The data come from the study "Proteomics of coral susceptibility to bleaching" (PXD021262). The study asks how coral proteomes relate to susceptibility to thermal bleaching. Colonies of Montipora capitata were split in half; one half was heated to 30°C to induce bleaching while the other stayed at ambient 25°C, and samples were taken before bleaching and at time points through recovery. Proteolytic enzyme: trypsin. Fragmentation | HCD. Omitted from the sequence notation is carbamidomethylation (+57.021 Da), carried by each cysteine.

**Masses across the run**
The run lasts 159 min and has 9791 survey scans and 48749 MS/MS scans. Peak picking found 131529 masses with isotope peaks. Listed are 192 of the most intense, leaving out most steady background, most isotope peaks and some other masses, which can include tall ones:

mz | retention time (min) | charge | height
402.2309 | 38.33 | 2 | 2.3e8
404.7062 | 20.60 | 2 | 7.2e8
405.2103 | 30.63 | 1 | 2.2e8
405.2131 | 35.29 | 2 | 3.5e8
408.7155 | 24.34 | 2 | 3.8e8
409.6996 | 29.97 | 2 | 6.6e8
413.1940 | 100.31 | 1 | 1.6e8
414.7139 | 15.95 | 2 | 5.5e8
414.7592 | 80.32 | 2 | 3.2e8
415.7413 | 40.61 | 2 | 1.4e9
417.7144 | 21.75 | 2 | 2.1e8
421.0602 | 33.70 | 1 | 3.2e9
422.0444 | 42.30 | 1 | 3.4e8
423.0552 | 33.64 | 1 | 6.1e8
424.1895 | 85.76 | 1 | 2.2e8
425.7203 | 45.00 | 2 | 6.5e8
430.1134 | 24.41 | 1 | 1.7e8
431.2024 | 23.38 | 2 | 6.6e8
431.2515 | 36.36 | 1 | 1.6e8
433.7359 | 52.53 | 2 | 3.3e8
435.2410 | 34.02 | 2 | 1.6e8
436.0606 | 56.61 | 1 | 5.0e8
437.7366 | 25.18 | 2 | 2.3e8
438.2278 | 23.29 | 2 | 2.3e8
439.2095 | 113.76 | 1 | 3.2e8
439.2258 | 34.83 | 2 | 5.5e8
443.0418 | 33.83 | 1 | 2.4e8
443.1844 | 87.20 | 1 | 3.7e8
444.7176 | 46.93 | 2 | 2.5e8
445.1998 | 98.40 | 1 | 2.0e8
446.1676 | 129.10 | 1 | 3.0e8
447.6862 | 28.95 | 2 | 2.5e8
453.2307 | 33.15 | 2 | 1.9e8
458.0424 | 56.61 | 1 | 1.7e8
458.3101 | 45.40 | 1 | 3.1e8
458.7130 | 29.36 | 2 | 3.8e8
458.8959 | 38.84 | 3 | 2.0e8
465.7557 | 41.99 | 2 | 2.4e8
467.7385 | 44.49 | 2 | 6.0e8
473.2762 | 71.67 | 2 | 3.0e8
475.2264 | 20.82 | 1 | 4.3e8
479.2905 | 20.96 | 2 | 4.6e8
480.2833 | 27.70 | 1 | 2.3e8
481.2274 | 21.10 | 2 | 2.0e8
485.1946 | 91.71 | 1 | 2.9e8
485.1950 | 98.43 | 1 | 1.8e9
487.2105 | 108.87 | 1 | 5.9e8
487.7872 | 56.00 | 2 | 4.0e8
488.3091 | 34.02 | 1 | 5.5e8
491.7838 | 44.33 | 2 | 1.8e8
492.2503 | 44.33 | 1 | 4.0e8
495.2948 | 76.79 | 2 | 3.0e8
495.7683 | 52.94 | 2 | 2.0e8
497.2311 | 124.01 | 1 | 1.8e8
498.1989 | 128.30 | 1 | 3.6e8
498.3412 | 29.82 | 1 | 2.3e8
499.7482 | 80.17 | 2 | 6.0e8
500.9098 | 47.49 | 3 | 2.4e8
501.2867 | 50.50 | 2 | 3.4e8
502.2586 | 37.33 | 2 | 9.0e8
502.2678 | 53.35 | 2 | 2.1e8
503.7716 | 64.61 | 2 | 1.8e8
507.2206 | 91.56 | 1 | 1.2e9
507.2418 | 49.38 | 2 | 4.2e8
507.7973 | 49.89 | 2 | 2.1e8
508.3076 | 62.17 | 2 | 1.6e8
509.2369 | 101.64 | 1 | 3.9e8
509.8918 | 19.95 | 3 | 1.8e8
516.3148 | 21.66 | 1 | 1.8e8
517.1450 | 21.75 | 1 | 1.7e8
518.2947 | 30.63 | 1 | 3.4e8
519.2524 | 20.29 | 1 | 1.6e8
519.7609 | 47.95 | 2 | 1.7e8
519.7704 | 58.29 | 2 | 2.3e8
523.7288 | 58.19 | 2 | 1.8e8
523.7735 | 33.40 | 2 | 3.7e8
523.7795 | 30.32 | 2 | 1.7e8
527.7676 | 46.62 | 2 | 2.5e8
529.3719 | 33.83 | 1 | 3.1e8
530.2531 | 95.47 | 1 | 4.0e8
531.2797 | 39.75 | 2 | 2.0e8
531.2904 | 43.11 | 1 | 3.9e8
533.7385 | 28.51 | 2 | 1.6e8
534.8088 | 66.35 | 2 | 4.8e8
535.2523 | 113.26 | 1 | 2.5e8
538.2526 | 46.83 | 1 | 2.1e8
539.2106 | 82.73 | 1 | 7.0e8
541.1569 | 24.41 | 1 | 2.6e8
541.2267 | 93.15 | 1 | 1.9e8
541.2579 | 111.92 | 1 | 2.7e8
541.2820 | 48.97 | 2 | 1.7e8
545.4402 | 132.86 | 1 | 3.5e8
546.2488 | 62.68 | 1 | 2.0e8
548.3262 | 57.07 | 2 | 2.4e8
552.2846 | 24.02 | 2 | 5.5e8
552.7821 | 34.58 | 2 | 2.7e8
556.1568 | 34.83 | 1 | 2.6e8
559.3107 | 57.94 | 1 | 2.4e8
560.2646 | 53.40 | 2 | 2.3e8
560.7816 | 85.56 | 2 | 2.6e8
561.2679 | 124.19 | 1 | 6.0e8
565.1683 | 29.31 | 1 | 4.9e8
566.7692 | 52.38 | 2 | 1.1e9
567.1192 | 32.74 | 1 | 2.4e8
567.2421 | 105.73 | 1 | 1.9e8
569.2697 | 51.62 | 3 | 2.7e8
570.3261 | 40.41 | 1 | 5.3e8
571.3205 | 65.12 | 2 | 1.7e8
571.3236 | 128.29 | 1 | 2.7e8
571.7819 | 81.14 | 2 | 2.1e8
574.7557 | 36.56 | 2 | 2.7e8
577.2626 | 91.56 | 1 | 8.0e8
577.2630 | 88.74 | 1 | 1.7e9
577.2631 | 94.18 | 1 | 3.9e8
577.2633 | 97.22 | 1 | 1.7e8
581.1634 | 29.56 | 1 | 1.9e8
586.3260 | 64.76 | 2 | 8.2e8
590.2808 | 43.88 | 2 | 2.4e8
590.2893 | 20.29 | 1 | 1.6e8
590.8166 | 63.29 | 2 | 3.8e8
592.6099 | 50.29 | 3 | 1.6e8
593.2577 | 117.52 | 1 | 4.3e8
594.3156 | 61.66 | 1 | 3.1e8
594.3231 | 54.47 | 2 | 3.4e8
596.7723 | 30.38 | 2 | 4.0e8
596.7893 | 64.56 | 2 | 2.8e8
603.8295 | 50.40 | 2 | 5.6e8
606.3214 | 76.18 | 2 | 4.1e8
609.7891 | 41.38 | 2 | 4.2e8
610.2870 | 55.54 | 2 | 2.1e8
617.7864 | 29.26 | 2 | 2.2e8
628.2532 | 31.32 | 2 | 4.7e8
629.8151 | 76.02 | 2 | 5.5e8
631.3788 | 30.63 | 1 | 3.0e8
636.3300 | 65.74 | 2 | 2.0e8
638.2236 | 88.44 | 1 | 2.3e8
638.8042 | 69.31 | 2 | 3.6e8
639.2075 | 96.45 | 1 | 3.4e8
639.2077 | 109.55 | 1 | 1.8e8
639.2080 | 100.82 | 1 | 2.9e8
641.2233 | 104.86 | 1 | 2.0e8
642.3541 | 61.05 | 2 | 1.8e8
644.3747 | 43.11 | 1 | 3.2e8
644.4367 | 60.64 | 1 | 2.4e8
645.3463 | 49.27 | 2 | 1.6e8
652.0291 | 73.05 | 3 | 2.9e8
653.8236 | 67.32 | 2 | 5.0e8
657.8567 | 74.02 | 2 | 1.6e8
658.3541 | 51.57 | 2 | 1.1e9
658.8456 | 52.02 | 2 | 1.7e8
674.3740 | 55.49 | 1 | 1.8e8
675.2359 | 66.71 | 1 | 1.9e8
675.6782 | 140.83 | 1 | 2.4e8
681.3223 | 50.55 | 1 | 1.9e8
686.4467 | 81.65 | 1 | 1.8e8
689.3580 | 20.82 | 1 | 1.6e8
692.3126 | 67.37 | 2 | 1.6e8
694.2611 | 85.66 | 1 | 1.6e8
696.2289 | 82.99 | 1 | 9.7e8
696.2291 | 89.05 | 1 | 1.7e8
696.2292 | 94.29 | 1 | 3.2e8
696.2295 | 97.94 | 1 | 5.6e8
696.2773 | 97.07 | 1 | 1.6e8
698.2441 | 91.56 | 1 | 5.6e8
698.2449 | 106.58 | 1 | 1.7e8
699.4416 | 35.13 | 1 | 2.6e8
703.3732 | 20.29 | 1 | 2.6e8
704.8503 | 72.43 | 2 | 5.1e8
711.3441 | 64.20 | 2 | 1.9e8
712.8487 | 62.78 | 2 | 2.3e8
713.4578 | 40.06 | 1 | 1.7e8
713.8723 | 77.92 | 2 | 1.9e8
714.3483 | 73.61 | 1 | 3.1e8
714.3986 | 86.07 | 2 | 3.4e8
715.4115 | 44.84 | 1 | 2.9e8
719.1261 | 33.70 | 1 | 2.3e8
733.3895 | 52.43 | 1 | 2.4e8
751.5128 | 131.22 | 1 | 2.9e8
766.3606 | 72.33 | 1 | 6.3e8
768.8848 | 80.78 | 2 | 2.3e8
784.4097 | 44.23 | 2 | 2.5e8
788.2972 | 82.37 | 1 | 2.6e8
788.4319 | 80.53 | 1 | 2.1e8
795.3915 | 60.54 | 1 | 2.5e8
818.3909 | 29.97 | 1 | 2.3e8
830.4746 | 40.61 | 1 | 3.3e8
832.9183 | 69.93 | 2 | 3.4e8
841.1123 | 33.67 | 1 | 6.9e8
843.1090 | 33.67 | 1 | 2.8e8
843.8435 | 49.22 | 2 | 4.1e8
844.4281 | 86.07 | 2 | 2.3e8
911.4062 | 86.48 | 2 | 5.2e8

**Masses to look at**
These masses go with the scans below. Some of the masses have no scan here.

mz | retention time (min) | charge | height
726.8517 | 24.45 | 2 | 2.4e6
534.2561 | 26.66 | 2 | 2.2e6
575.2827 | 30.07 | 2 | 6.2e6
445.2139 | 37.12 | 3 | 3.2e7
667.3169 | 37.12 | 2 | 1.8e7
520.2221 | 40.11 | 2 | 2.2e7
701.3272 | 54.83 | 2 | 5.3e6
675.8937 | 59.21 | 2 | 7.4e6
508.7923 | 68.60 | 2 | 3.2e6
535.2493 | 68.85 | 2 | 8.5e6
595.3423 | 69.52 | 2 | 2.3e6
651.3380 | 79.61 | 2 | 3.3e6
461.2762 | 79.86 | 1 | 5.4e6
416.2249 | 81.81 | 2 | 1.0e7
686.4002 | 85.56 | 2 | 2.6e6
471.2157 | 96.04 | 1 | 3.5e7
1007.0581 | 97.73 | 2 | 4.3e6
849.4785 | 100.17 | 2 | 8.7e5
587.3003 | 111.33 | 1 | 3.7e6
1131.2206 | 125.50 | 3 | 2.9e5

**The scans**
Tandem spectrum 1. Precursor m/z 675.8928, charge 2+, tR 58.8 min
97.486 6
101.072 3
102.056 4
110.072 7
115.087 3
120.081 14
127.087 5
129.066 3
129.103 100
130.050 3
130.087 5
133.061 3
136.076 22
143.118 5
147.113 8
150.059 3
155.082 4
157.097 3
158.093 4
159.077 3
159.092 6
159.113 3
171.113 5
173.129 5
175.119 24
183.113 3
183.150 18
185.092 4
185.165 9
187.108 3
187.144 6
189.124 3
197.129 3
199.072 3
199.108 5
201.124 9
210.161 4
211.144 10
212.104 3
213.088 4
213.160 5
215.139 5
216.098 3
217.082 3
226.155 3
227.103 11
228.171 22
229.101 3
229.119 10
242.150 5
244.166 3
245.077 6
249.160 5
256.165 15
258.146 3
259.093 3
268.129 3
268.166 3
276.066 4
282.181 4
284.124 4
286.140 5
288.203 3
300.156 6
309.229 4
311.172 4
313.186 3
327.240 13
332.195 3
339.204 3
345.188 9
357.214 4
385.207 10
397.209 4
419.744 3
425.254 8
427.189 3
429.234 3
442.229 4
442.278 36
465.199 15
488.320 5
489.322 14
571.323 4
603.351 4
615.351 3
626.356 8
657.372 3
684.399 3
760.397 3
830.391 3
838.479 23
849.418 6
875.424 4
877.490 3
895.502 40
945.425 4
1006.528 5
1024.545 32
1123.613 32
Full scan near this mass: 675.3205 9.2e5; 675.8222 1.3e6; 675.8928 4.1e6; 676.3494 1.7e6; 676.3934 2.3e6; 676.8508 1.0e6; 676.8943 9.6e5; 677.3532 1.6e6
Assignment: VKVEGPGIEPGIR (0.99)
Fragment annotation:
ion	m/z
immonium E	102.06
y1-NH3	158.09
y1	175.12
b2-H2O	210.16
b2-NH3	211.14
int GPG	212.10
b2	228.17
int VEG-H2O	268.13
int PGI	268.17
int EGP	284.12
int VEG	286.14
y2	288.20
int GIE	300.16
b3-H2O	309.23
b3	327.24
int KVE-H2O	339.20
int KVE	357.21
int PGIE	397.21
y8^2+	419.74
y4-NH3	425.25
y4	442.28
y5	571.32
y12^2+	626.36
y6	684.40
y8	838.48
y9-H2O	877.49
y9	895.50
y10-H2O	1006.53
y10	1024.55
y11	1123.61

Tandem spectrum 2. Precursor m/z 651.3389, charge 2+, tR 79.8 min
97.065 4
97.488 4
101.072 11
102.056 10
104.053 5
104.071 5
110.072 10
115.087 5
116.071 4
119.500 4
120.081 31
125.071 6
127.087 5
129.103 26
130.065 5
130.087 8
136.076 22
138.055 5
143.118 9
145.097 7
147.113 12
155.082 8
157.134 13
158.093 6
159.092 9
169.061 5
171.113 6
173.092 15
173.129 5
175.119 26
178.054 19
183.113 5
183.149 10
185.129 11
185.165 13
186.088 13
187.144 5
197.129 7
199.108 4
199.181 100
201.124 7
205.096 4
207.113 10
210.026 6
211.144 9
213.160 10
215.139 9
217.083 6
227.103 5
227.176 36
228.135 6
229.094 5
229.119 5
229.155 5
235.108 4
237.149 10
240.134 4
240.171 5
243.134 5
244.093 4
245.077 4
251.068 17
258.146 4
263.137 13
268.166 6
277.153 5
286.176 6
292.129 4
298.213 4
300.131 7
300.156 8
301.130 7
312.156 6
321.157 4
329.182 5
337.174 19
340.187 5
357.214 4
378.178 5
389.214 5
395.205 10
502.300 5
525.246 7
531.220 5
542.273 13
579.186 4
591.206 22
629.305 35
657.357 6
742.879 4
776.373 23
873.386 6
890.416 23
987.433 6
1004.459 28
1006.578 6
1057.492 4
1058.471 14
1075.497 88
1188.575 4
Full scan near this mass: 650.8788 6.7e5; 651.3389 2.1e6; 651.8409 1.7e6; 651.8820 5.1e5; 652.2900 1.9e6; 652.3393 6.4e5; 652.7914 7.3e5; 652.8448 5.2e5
Assignment: LIANNFSFGYR (0.99)
Fragment annotation:
ion	m/z
immonium F	120.08
immonium Y	136.08
int IA-CO	157.13
y1-NH3	158.09
y1	175.12
int IA	185.13
int AN	186.09
a2	199.18
int FG	205.10
int FS-CO	207.11
b2	227.18
int NN	229.09
int FS	235.11
int SFG	292.13
b3	298.21
int ANN	300.13
y2-NH3	321.16
y3-NH3	378.18
y3	395.21
y4-NH3	525.25
y4	542.27
y5	629.31
y6	776.37
y7-NH3	873.39
y7	890.42
y8-NH3	987.43
y8	1004.46
y9-H2O	1057.49
y9-NH3	1058.47
y9	1075.50
y10	1188.58

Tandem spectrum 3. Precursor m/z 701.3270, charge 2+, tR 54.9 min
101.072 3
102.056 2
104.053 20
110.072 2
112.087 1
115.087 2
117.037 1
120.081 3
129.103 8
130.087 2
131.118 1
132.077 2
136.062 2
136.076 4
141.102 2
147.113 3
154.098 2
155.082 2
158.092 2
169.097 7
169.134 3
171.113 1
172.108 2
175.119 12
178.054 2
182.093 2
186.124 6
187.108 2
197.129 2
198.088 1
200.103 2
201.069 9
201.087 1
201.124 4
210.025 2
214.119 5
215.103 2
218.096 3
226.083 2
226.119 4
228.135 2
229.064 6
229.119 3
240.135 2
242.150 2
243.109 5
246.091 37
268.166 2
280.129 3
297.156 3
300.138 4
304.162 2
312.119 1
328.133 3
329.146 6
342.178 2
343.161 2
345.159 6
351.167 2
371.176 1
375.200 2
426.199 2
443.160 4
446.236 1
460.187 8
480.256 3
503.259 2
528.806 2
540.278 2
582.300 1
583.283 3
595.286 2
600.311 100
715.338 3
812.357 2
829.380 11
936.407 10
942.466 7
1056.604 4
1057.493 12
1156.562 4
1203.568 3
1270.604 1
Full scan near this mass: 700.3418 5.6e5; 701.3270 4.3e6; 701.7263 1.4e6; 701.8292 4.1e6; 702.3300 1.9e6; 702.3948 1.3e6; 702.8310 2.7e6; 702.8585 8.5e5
Assignment: MNVDINDPGAAER (0.99)
Fragment annotation:
ion	m/z
immonium E	102.06
immonium M	104.05
immonium R-NH3	112.09
int PG	155.08
y1-NH3	158.09
y1	175.12
int NV-CO	186.12
int VD-CO	187.11
int GAA	200.10
int AE	201.09
int DI-CO	201.12
int NV	214.12
int VD	215.10
a2	218.10
int PGA	226.12
int IN	228.14
b2-NH3	229.06
int DI	229.12
b2	246.09
int PGAA	297.16
y2	304.16
b3-NH3	328.13
int NVD	329.15
int DIN	343.16
b3	345.16
y3	375.20
int PGAAE	426.20
b4-NH3	443.16
y4	446.24
b4	460.19
y5	503.26
y6-H2O	582.30
y6-NH3	583.28
y6	600.31
y7	715.34
y8-NH3	812.36
y8	829.38
y9	942.47
y10	1057.49
y11	1156.56
y12	1270.60

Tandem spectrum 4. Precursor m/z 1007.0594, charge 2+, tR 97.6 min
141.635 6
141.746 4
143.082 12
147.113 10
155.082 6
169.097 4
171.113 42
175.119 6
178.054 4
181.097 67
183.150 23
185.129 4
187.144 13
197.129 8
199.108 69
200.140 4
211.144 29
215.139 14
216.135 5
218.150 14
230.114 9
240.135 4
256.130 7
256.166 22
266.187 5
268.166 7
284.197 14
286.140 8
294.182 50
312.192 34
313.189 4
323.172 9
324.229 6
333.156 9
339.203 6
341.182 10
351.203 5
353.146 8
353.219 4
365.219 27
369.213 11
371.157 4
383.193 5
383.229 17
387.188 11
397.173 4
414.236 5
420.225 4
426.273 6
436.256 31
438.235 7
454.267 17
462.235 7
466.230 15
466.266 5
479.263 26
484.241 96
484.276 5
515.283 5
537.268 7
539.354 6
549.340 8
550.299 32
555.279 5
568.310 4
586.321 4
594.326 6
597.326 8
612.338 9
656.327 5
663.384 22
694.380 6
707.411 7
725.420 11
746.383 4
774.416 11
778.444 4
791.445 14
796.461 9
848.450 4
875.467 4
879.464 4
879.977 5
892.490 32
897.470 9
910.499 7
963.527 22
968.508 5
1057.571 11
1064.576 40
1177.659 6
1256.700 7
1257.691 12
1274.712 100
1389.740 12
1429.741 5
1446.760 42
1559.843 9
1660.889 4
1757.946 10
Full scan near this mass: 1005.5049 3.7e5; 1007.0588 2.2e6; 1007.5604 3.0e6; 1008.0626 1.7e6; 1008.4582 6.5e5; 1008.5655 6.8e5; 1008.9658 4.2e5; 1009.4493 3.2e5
Assignment: AALPTIGDPITATQLANFAK (0.99)
Fragment annotation:
ion	m/z
b2	143.08
y1	147.11
int IG	171.11
int PT-H2O	181.10
int LP-CO	183.15
int AL	185.13
int TI-CO	187.14
int TI-H2O	197.13
int PT	199.11
y2-H2O	200.14
int LP	211.14
int TI	215.14
y2	218.15
int TQ	230.11
b3	256.17
int IGD	286.14
int LPT-H2O	294.18
int LPT	312.19
int QLA	313.19
int ANF	333.16
b4	353.22
y3	365.22
int PTIG	369.21
int IGDP	383.19
int ALPT	383.23
int TIGD	387.19
int ATQL	414.24
a5	426.27
b5-H2O	436.26
b5	454.27
y4-NH3	462.24
y4	479.26
int PTIGD	484.24
int PITAT	484.28
b6-H2O	549.34
y5	550.30
int PITATQ	612.34
y6	663.38
y7-NH3	774.42
y7	791.45
y8-NH3	875.47
y8	892.49
y9	963.53
y10	1064.58
y11	1177.66
y12-H2O	1256.70
y12-NH3	1257.69
y12	1274.71
y13	1389.74
y14-NH3	1429.74
y14	1446.76
y15	1559.84
y16	1660.89
y17	1757.95

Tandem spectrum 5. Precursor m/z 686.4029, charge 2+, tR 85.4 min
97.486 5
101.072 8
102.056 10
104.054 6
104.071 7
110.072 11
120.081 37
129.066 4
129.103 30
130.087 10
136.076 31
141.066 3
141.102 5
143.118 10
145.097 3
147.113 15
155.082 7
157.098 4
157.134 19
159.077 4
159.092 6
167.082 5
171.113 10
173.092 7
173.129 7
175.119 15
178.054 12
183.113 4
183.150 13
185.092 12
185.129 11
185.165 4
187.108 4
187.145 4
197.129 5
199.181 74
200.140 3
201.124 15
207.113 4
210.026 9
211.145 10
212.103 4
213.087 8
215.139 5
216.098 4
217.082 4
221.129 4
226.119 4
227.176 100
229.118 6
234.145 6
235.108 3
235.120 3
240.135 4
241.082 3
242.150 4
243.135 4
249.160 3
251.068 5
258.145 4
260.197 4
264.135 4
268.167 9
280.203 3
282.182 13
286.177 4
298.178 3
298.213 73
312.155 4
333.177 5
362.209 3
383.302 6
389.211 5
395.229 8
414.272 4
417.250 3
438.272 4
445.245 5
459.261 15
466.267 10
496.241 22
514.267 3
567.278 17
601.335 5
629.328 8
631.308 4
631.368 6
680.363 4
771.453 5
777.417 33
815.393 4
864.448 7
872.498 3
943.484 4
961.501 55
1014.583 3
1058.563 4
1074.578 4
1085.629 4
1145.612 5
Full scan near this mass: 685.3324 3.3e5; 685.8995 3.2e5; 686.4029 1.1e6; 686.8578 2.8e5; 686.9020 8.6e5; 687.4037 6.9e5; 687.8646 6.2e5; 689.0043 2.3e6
Assignment: LIAIPSPLAYGEK (0.99)
Fragment annotation:
ion	m/z
immonium E	102.06
y1-H2O	129.10
y1-NH3	130.09
immonium Y	136.08
y1	147.11
int PS-CO	157.10
int IA-CO	157.13
int PS-H2O	167.08
int IP-CO	183.15
int PS	185.09
int IA	185.13
a2	199.18
int AY-CO	207.11
int IP	211.15
b2	227.18
int AY	235.11
y2-H2O	258.15
b3-H2O	280.20
int AIP	282.18
int IPS	298.18
b3	298.21
y3	333.18
y7^2+	389.21
int IPSP	395.23
int PLAY	445.25
int PSPLA	466.27
y4	496.24
y5	567.28
int PSPLAY	629.33
int PLAYGE	631.31
y6	680.36
y7	777.42
y8	864.45
y9-H2O	943.48
y9	961.50
y10	1074.58
y11	1145.61

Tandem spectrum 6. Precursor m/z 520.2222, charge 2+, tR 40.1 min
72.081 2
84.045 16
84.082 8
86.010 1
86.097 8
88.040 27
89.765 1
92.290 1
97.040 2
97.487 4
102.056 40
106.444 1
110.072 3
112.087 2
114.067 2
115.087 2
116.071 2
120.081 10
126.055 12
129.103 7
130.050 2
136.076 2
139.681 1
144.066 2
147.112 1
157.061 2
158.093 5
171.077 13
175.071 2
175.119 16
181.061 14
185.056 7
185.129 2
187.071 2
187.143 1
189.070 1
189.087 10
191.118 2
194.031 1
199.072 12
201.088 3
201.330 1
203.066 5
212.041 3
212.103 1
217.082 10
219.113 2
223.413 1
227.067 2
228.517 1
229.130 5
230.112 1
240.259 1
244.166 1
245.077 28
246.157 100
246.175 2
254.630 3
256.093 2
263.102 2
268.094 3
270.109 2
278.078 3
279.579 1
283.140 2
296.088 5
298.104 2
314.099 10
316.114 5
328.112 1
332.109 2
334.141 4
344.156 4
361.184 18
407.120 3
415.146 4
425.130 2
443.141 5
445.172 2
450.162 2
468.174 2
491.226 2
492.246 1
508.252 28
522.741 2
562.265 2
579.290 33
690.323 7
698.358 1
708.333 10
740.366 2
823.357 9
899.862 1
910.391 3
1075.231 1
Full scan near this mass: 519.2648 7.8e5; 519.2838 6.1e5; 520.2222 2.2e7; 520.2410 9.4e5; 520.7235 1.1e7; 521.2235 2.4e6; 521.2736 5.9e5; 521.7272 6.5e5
Assignment: ESDEAFDAR (0.99)
Fragment annotation:
ion	m/z
immonium E-H2O	84.05
immonium D	88.04
a1	102.06
immonium R-NH3	112.09
immonium F	120.08
y1-NH3	158.09
int SD-CO	175.07
y1	175.12
int SD-H2O	185.06
int DA	187.07
a2	189.09
int AF-CO	191.12
b2-H2O	199.07
int EA	201.09
int SD	203.07
b2	217.08
int AF	219.11
int DE-H2O	227.07
y2-NH3	229.13
int DE	245.08
y2	246.16
y4^2+	254.63
int FD	263.10
int DEA-H2O	298.10
b3-H2O	314.10
int DEA	316.11
b3	332.11
int AFD	334.14
y3-NH3	344.16
y3	361.18
b4-H2O	443.14
y4-NH3	491.23
y4	508.25
y5-NH3	562.27
y5	579.29
y6-H2O	690.32
y6	708.33
y7	823.36
y8	910.39

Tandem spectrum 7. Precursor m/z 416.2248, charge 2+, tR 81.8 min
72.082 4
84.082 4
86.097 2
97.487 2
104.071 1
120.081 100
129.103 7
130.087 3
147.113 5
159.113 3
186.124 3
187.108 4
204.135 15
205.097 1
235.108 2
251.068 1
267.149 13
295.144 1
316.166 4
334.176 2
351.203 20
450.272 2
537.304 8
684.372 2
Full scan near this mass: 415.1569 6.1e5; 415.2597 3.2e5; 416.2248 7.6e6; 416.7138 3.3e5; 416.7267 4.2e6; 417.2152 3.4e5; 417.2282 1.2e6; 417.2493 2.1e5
Assignment: FFSVFGK (0.99)
Fragment annotation:
ion	m/z
immonium V	72.08
immonium K-NH3	84.08
immonium F	120.08
y1-H2O	129.10
y1-NH3	130.09
y1	147.11
y2-H2O	186.12
y2-NH3	187.11
y2	204.14
int FG	205.10
int FS	235.11
a2	267.15
b2	295.14
y3-NH3	334.18
y3	351.20
y4	450.27
y5	537.30
y6	684.37

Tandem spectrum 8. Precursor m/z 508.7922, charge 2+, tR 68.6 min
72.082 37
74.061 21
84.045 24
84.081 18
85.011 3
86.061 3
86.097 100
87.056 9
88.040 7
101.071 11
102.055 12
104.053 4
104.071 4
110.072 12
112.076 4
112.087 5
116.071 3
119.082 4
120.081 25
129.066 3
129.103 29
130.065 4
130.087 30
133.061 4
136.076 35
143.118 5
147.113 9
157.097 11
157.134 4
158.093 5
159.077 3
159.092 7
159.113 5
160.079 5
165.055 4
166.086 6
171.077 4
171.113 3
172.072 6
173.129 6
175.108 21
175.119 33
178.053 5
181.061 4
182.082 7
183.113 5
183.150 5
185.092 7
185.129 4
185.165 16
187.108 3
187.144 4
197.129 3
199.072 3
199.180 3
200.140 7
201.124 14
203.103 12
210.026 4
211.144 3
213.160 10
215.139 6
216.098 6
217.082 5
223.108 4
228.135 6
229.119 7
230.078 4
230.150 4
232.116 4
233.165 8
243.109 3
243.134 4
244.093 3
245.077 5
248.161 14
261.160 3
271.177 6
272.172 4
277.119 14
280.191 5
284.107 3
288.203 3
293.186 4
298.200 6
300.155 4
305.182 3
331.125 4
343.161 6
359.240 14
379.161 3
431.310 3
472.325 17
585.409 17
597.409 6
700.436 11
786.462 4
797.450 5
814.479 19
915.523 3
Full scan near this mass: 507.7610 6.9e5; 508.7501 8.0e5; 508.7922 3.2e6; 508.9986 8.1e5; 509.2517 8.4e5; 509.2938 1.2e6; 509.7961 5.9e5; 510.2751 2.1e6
Assignment: TTNDLLALR (0.99)
Fragment annotation:
ion	m/z
a1	74.06
immonium L/I	86.10
immonium N	87.06
immonium D	88.04
immonium R-NH3	112.09
y1-NH3	158.09
a2	175.11
y1	175.12
b2-H2O	185.09
b2	203.10
y2-NH3	271.18
y2	288.20
int TND	331.13
int NDL	343.16
y3	359.24
y4	472.33
y5	585.41
y6	700.44
y7-NH3	797.45
y7	814.48
y8	915.52

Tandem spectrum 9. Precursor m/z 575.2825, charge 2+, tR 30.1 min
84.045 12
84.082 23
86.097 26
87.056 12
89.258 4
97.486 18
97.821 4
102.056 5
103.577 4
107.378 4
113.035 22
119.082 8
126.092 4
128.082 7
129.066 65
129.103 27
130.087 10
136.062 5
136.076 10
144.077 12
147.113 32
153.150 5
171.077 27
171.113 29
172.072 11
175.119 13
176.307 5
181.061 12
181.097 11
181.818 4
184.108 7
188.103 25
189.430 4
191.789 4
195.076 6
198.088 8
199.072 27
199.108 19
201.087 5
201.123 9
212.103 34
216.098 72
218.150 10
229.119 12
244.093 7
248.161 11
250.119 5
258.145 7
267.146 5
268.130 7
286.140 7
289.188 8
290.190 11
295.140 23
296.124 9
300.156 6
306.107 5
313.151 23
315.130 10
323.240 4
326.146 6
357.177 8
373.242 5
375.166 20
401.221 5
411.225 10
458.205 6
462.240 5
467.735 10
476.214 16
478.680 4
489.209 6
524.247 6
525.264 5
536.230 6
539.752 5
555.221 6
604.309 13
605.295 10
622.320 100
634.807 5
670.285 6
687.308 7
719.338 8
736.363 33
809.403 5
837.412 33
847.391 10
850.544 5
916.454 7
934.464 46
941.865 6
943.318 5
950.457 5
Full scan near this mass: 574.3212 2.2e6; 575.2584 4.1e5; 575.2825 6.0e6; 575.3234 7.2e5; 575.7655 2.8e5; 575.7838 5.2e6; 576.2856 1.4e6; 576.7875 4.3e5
Assignment: TNPTNPNYTK (0.99)
Fragment annotation:
ion	m/z
immonium K-NH3	84.08
immonium N	87.06
y1-H2O	129.10
y1-NH3	130.09
immonium Y	136.08
y1	147.11
int PT-CO	171.11
int PT-H2O	181.10
int NP-CO	184.11
a2	188.10
b2-H2O	198.09
b2-NH3	199.07
int PT	199.11
int NP	212.10
b2	216.10
y2	248.16
b3-H2O	295.14
b3-NH3	296.12
b3	313.15
int NPN	326.15
int PNY	375.17
y3	411.23
y8^2+	467.74
int PNYT	476.21
int NPNY	489.21
int PTNPN	524.25
y4	525.26
y5-H2O	604.31
y5-NH3	605.30
y5	622.32
int PTNPNY	687.31
y6-NH3	719.34
y6	736.36
y7	837.41
y8-H2O	916.45
y8	934.46

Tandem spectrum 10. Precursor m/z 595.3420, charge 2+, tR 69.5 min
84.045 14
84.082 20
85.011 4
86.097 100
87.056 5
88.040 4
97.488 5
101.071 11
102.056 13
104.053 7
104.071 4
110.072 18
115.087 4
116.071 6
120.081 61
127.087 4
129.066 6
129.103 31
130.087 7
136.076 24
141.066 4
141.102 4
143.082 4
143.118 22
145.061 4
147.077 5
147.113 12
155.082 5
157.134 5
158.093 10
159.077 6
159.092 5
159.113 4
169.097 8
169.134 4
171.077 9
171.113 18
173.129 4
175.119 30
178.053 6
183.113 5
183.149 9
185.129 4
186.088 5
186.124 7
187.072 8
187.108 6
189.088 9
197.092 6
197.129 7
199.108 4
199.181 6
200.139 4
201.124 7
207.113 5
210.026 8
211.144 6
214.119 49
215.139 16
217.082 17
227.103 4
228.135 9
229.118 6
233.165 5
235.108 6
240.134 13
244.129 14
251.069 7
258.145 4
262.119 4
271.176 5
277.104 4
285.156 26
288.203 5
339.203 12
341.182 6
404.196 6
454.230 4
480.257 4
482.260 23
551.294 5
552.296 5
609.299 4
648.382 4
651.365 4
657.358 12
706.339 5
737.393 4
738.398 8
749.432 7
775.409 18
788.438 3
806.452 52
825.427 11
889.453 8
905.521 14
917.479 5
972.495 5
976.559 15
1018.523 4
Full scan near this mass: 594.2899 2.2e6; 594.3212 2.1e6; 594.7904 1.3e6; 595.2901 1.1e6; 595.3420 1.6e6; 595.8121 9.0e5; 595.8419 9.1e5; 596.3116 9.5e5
Assignment: VNAVGTFNVIR (0.99)
Fragment annotation:
ion	m/z
immonium L/I	86.10
immonium N	87.06
immonium F	120.08
y1-NH3	158.09
y1	175.12
a2	186.12
b2-NH3	197.09
b2	214.12
int AVG	228.14
int VGT-H2O	240.13
int VGT	258.15
y2-NH3	271.18
b3	285.16
y2	288.20
y5	648.38
y6	749.43
y7-H2O	788.44
y7	806.45
y8	905.52
y9	976.56

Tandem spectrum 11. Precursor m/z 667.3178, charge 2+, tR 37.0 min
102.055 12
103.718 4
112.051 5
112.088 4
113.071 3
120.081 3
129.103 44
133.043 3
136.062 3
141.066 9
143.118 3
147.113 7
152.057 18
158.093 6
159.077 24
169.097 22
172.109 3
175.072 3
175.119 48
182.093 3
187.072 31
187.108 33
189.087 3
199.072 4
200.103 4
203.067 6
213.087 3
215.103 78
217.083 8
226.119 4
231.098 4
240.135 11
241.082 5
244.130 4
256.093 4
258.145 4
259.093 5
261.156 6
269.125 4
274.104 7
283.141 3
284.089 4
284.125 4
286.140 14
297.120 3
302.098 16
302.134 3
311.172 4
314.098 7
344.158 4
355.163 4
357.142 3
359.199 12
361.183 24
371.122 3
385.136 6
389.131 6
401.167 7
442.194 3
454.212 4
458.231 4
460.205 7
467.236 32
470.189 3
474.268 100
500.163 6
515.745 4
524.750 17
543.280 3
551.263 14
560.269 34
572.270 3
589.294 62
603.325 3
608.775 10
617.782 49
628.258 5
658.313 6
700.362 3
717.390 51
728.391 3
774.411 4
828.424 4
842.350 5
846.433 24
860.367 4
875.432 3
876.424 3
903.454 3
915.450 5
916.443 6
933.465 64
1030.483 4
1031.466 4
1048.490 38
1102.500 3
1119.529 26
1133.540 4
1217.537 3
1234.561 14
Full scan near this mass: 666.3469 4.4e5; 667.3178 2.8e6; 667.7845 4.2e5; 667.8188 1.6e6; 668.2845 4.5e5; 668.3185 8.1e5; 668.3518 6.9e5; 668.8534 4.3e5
Assignment: VDADSEKDLGER (0.99)
Fragment annotation:
ion	m/z
immonium E	102.06
immonium R-NH3	112.09
y1-NH3	158.09
int DA-CO	159.08
int DS-CO	175.07
y1	175.12
int DA	187.07
a2	187.11
int SE-CO	189.09
int SE-H2O	199.07
int DS	203.07
b2	215.10
int SE	217.08
int KD	244.13
int ADS-H2O	256.09
a3	258.15
int ADS	274.10
b3	286.14
int DAD	302.10
y3-NH3	344.16
y6^2+	359.20
y3	361.18
int DADS	389.13
b4	401.17
y8-H2O^2+	458.23
int DSEK	460.21
y8^2+	467.24
b5-H2O	470.19
y4	474.27
y9^2+	524.75
y10-H2O^2+	551.26
y10^2+	560.27
y5-NH3	572.27
y5	589.29
y11-H2O^2+	608.78
y11^2+	617.78
precursor-H2O^2+	658.31
y6-NH3	700.36
y6	717.39
y7-H2O	828.42
b8-H2O	842.35
y7	846.43
b8	860.37
y8-H2O	915.45
y8-NH3	916.44
y8	933.47
y9-NH3	1031.47
y9	1048.49
y10-NH3	1102.50
y10	1119.53
y11-NH3	1217.54
y11	1234.56

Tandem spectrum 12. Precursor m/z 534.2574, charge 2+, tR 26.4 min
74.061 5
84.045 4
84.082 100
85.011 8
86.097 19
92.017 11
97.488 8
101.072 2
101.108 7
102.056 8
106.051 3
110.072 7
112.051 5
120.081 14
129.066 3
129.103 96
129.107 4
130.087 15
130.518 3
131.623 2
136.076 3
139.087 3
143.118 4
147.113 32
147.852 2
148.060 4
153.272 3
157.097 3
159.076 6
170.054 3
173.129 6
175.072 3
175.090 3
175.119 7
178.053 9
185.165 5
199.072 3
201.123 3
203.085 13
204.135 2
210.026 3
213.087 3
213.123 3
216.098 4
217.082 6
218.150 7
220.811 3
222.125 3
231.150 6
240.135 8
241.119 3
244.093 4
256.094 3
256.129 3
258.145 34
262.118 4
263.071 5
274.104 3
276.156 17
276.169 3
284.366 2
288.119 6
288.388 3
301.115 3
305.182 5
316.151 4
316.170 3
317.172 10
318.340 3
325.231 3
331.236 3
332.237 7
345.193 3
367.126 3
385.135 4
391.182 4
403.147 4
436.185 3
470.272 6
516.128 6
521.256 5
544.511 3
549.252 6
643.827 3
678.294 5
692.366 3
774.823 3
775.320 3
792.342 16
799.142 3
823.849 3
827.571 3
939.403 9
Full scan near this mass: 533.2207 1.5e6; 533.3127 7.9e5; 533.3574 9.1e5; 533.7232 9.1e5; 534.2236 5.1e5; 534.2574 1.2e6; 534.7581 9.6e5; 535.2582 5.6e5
Assignment: KFNEGTDEK (0.99)
Fragment annotation:
ion	m/z
immonium T	74.06
immonium E-H2O	84.05
immonium K-NH3	84.08
a1	101.11
immonium E	102.06
immonium F	120.08
y1-H2O	129.10
y1-NH3	130.09
y1	147.11
int GTD-H2O	256.09
y2-H2O	258.15
int GTD	274.10
y2	276.16
b2	276.17
int EGT	288.12
int NEG	301.12
y3	391.18
int EGTD	403.15
y5	549.25
y6	678.29
b7-NH3	775.32
b7	792.34
y8	939.40

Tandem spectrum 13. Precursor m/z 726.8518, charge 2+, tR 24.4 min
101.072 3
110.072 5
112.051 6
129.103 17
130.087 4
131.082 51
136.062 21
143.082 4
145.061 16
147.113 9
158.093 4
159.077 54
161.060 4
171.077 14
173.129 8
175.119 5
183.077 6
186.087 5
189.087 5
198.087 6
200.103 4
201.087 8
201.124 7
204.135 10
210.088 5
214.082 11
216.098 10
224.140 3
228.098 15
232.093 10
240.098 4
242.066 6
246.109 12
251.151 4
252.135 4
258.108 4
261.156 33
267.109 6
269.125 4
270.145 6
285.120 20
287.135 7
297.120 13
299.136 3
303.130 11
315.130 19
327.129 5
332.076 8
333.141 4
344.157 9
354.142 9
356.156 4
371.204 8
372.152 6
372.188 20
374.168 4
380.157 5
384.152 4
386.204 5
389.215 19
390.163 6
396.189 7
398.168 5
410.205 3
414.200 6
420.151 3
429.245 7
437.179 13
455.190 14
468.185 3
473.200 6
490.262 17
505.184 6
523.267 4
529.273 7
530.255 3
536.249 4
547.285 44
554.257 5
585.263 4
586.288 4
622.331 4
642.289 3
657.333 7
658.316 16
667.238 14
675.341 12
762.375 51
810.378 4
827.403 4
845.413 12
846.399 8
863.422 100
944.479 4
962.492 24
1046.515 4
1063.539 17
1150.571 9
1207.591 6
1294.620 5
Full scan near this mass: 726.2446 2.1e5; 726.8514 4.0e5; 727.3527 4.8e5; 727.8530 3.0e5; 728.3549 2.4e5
Assignment: SASGSTVTSQGTQGGK (0.99)
Fragment annotation:
ion	m/z
immonium Q	101.07
y1-H2O	129.10
y1-NH3	130.09
a2	131.08
int SG	145.06
y1	147.11
int QG-CO	158.09
b2	159.08
int ST-H2O	171.08
int TV-CO	173.13
int QG	186.09
int ST	189.09
int SQ-H2O	198.09
int TV	201.12
y2	204.14
int SGS-H2O	214.08
int SQ	216.10
b3-H2O	228.10
int SGS	232.09
b3	246.11
y3	261.16
int QGT-H2O	269.13
b4-H2O	285.12
int QGT	287.14
b4	303.13
int SGST	333.14
int GTQG	344.16
y4-H2O	371.20
b5-H2O	372.15
y4-NH3	372.19
int TSQG	374.17
y4	389.22
b5	390.16
b6-H2O	473.20
y5	490.26
y11-H2O^2+	523.27
y6-H2O	529.27
y6-NH3	530.26
y6	547.29
y7-H2O	657.33
y7-NH3	658.32
y7	675.34
y8	762.38
y9-H2O	845.41
y9-NH3	846.40
y9	863.42
y10-H2O	944.48
y10	962.49
y11-NH3	1046.52
y11	1063.54
y12	1150.57
y13	1207.59
y14	1294.62

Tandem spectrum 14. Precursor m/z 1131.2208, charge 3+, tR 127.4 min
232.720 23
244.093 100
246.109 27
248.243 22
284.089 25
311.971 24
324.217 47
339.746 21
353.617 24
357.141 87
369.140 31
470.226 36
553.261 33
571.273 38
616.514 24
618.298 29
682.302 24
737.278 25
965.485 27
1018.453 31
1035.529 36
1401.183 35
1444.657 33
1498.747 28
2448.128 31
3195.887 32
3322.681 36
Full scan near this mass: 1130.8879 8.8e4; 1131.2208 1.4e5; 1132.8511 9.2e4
Assignment: no confident match

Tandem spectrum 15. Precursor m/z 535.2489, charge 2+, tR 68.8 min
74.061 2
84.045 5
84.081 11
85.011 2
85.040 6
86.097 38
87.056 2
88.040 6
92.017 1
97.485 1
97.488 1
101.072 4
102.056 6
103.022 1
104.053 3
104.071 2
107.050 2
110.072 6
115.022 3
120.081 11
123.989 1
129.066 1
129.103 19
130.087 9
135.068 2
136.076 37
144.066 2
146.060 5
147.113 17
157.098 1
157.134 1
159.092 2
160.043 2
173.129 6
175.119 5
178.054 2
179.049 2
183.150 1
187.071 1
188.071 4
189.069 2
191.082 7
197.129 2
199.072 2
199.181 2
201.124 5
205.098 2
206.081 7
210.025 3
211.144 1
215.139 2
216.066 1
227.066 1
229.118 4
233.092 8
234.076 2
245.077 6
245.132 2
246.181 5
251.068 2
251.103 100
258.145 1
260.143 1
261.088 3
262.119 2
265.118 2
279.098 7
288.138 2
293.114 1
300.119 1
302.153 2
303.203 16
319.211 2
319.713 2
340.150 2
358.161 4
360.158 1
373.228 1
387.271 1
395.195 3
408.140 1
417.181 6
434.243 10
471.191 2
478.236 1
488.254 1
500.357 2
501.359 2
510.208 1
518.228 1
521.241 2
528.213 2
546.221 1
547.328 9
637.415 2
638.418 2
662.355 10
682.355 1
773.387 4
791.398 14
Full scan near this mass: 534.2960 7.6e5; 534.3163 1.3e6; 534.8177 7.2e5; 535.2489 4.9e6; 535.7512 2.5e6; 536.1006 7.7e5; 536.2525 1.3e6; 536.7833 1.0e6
Assignment: DYEDLMGVK (0.99)
Fragment annotation:
ion	m/z
immonium E-H2O	84.05
immonium K-NH3	84.08
immonium L/I	86.10
a1	88.04
immonium E	102.06
immonium M	104.05
y1-H2O	129.10
y1-NH3	130.09
immonium Y	136.08
y1	147.11
int GV	157.10
int MG	189.07
int DL-CO	201.12
int ED-H2O	227.07
int DL	229.12
int ED	245.08
int LM	245.13
y2	246.18
a2	251.10
b2-H2O	261.09
int YE-CO	265.12
b2	279.10
int MGV	288.14
int YE	293.11
int LMG	302.15
y3	303.20
int EDL-H2O	340.15
int EDL	358.16
int DLM	360.16
b3	408.14
int DLMG	417.18
y4	434.24
y5	547.33
y6	662.36
y7-H2O	773.39
y7	791.40

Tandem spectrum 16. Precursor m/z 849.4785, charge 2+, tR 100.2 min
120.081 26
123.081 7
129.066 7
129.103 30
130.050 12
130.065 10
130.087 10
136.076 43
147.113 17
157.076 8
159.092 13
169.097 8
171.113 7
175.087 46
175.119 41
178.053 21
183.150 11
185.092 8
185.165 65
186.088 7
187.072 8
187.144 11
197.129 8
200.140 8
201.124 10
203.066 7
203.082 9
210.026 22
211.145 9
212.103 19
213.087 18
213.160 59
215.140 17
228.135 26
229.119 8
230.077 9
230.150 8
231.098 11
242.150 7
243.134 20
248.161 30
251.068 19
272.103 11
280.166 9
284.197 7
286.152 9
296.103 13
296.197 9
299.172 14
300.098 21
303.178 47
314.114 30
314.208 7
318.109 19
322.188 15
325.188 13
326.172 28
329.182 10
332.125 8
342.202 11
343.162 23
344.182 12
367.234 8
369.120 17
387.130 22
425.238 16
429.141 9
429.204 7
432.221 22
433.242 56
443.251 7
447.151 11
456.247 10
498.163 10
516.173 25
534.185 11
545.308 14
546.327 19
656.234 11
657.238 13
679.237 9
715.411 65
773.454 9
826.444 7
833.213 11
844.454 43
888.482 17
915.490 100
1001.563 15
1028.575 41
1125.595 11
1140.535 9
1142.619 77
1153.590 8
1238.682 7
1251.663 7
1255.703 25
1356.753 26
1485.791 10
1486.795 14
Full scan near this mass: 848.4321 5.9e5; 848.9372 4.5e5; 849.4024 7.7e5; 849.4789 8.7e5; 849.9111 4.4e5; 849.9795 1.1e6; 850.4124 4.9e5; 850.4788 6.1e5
Assignment: VLETINLAEGLIEQR (0.99)
Fragment annotation:
ion	m/z
y1	175.12
a2	185.17
b2	213.16
int GLI	284.20
y2-NH3	286.15
int NLA	299.17
y2	303.18
a3	314.21
int LET-H2O	326.17
int TIN	329.18
b3	342.20
int LET	344.18
b4-H2O	425.24
y3	432.22
b4	443.25
y4	545.31
y6	715.41
y7-H2O	826.44
y7	844.45
y8	915.49
y9	1028.58
y10-NH3	1125.60
y10	1142.62
y11-NH3	1238.68
y11	1255.70
y12	1356.75
y13	1485.79
y13 iso1	1486.80

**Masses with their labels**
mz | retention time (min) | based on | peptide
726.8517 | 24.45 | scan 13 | SASGSTVTSQGTQGGK
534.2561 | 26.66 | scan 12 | KFNEGTDEK
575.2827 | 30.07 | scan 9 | TNPTNPNYTK
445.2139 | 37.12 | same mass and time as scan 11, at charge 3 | VDADSEKDLGER
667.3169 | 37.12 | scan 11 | VDADSEKDLGER
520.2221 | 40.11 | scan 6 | ESDEAFDAR
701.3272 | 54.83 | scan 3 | MNVDINDPGAAER
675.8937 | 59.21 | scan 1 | VKVEGPGIEPGIR
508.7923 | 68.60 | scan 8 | TTNDLLALR
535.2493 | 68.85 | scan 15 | DYEDLMGVK
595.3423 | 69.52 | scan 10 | VNAVGTFNVIR
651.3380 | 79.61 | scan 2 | LIANNFSFGYR
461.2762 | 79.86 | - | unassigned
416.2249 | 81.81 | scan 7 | FFSVFGK
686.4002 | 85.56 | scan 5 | LIAIPSPLAYGEK
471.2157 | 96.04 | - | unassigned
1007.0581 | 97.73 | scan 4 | AALPTIGDPITATQLANFAK
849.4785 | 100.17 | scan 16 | VLETINLAEGLIEQR
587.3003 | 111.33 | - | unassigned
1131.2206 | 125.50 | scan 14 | unassigned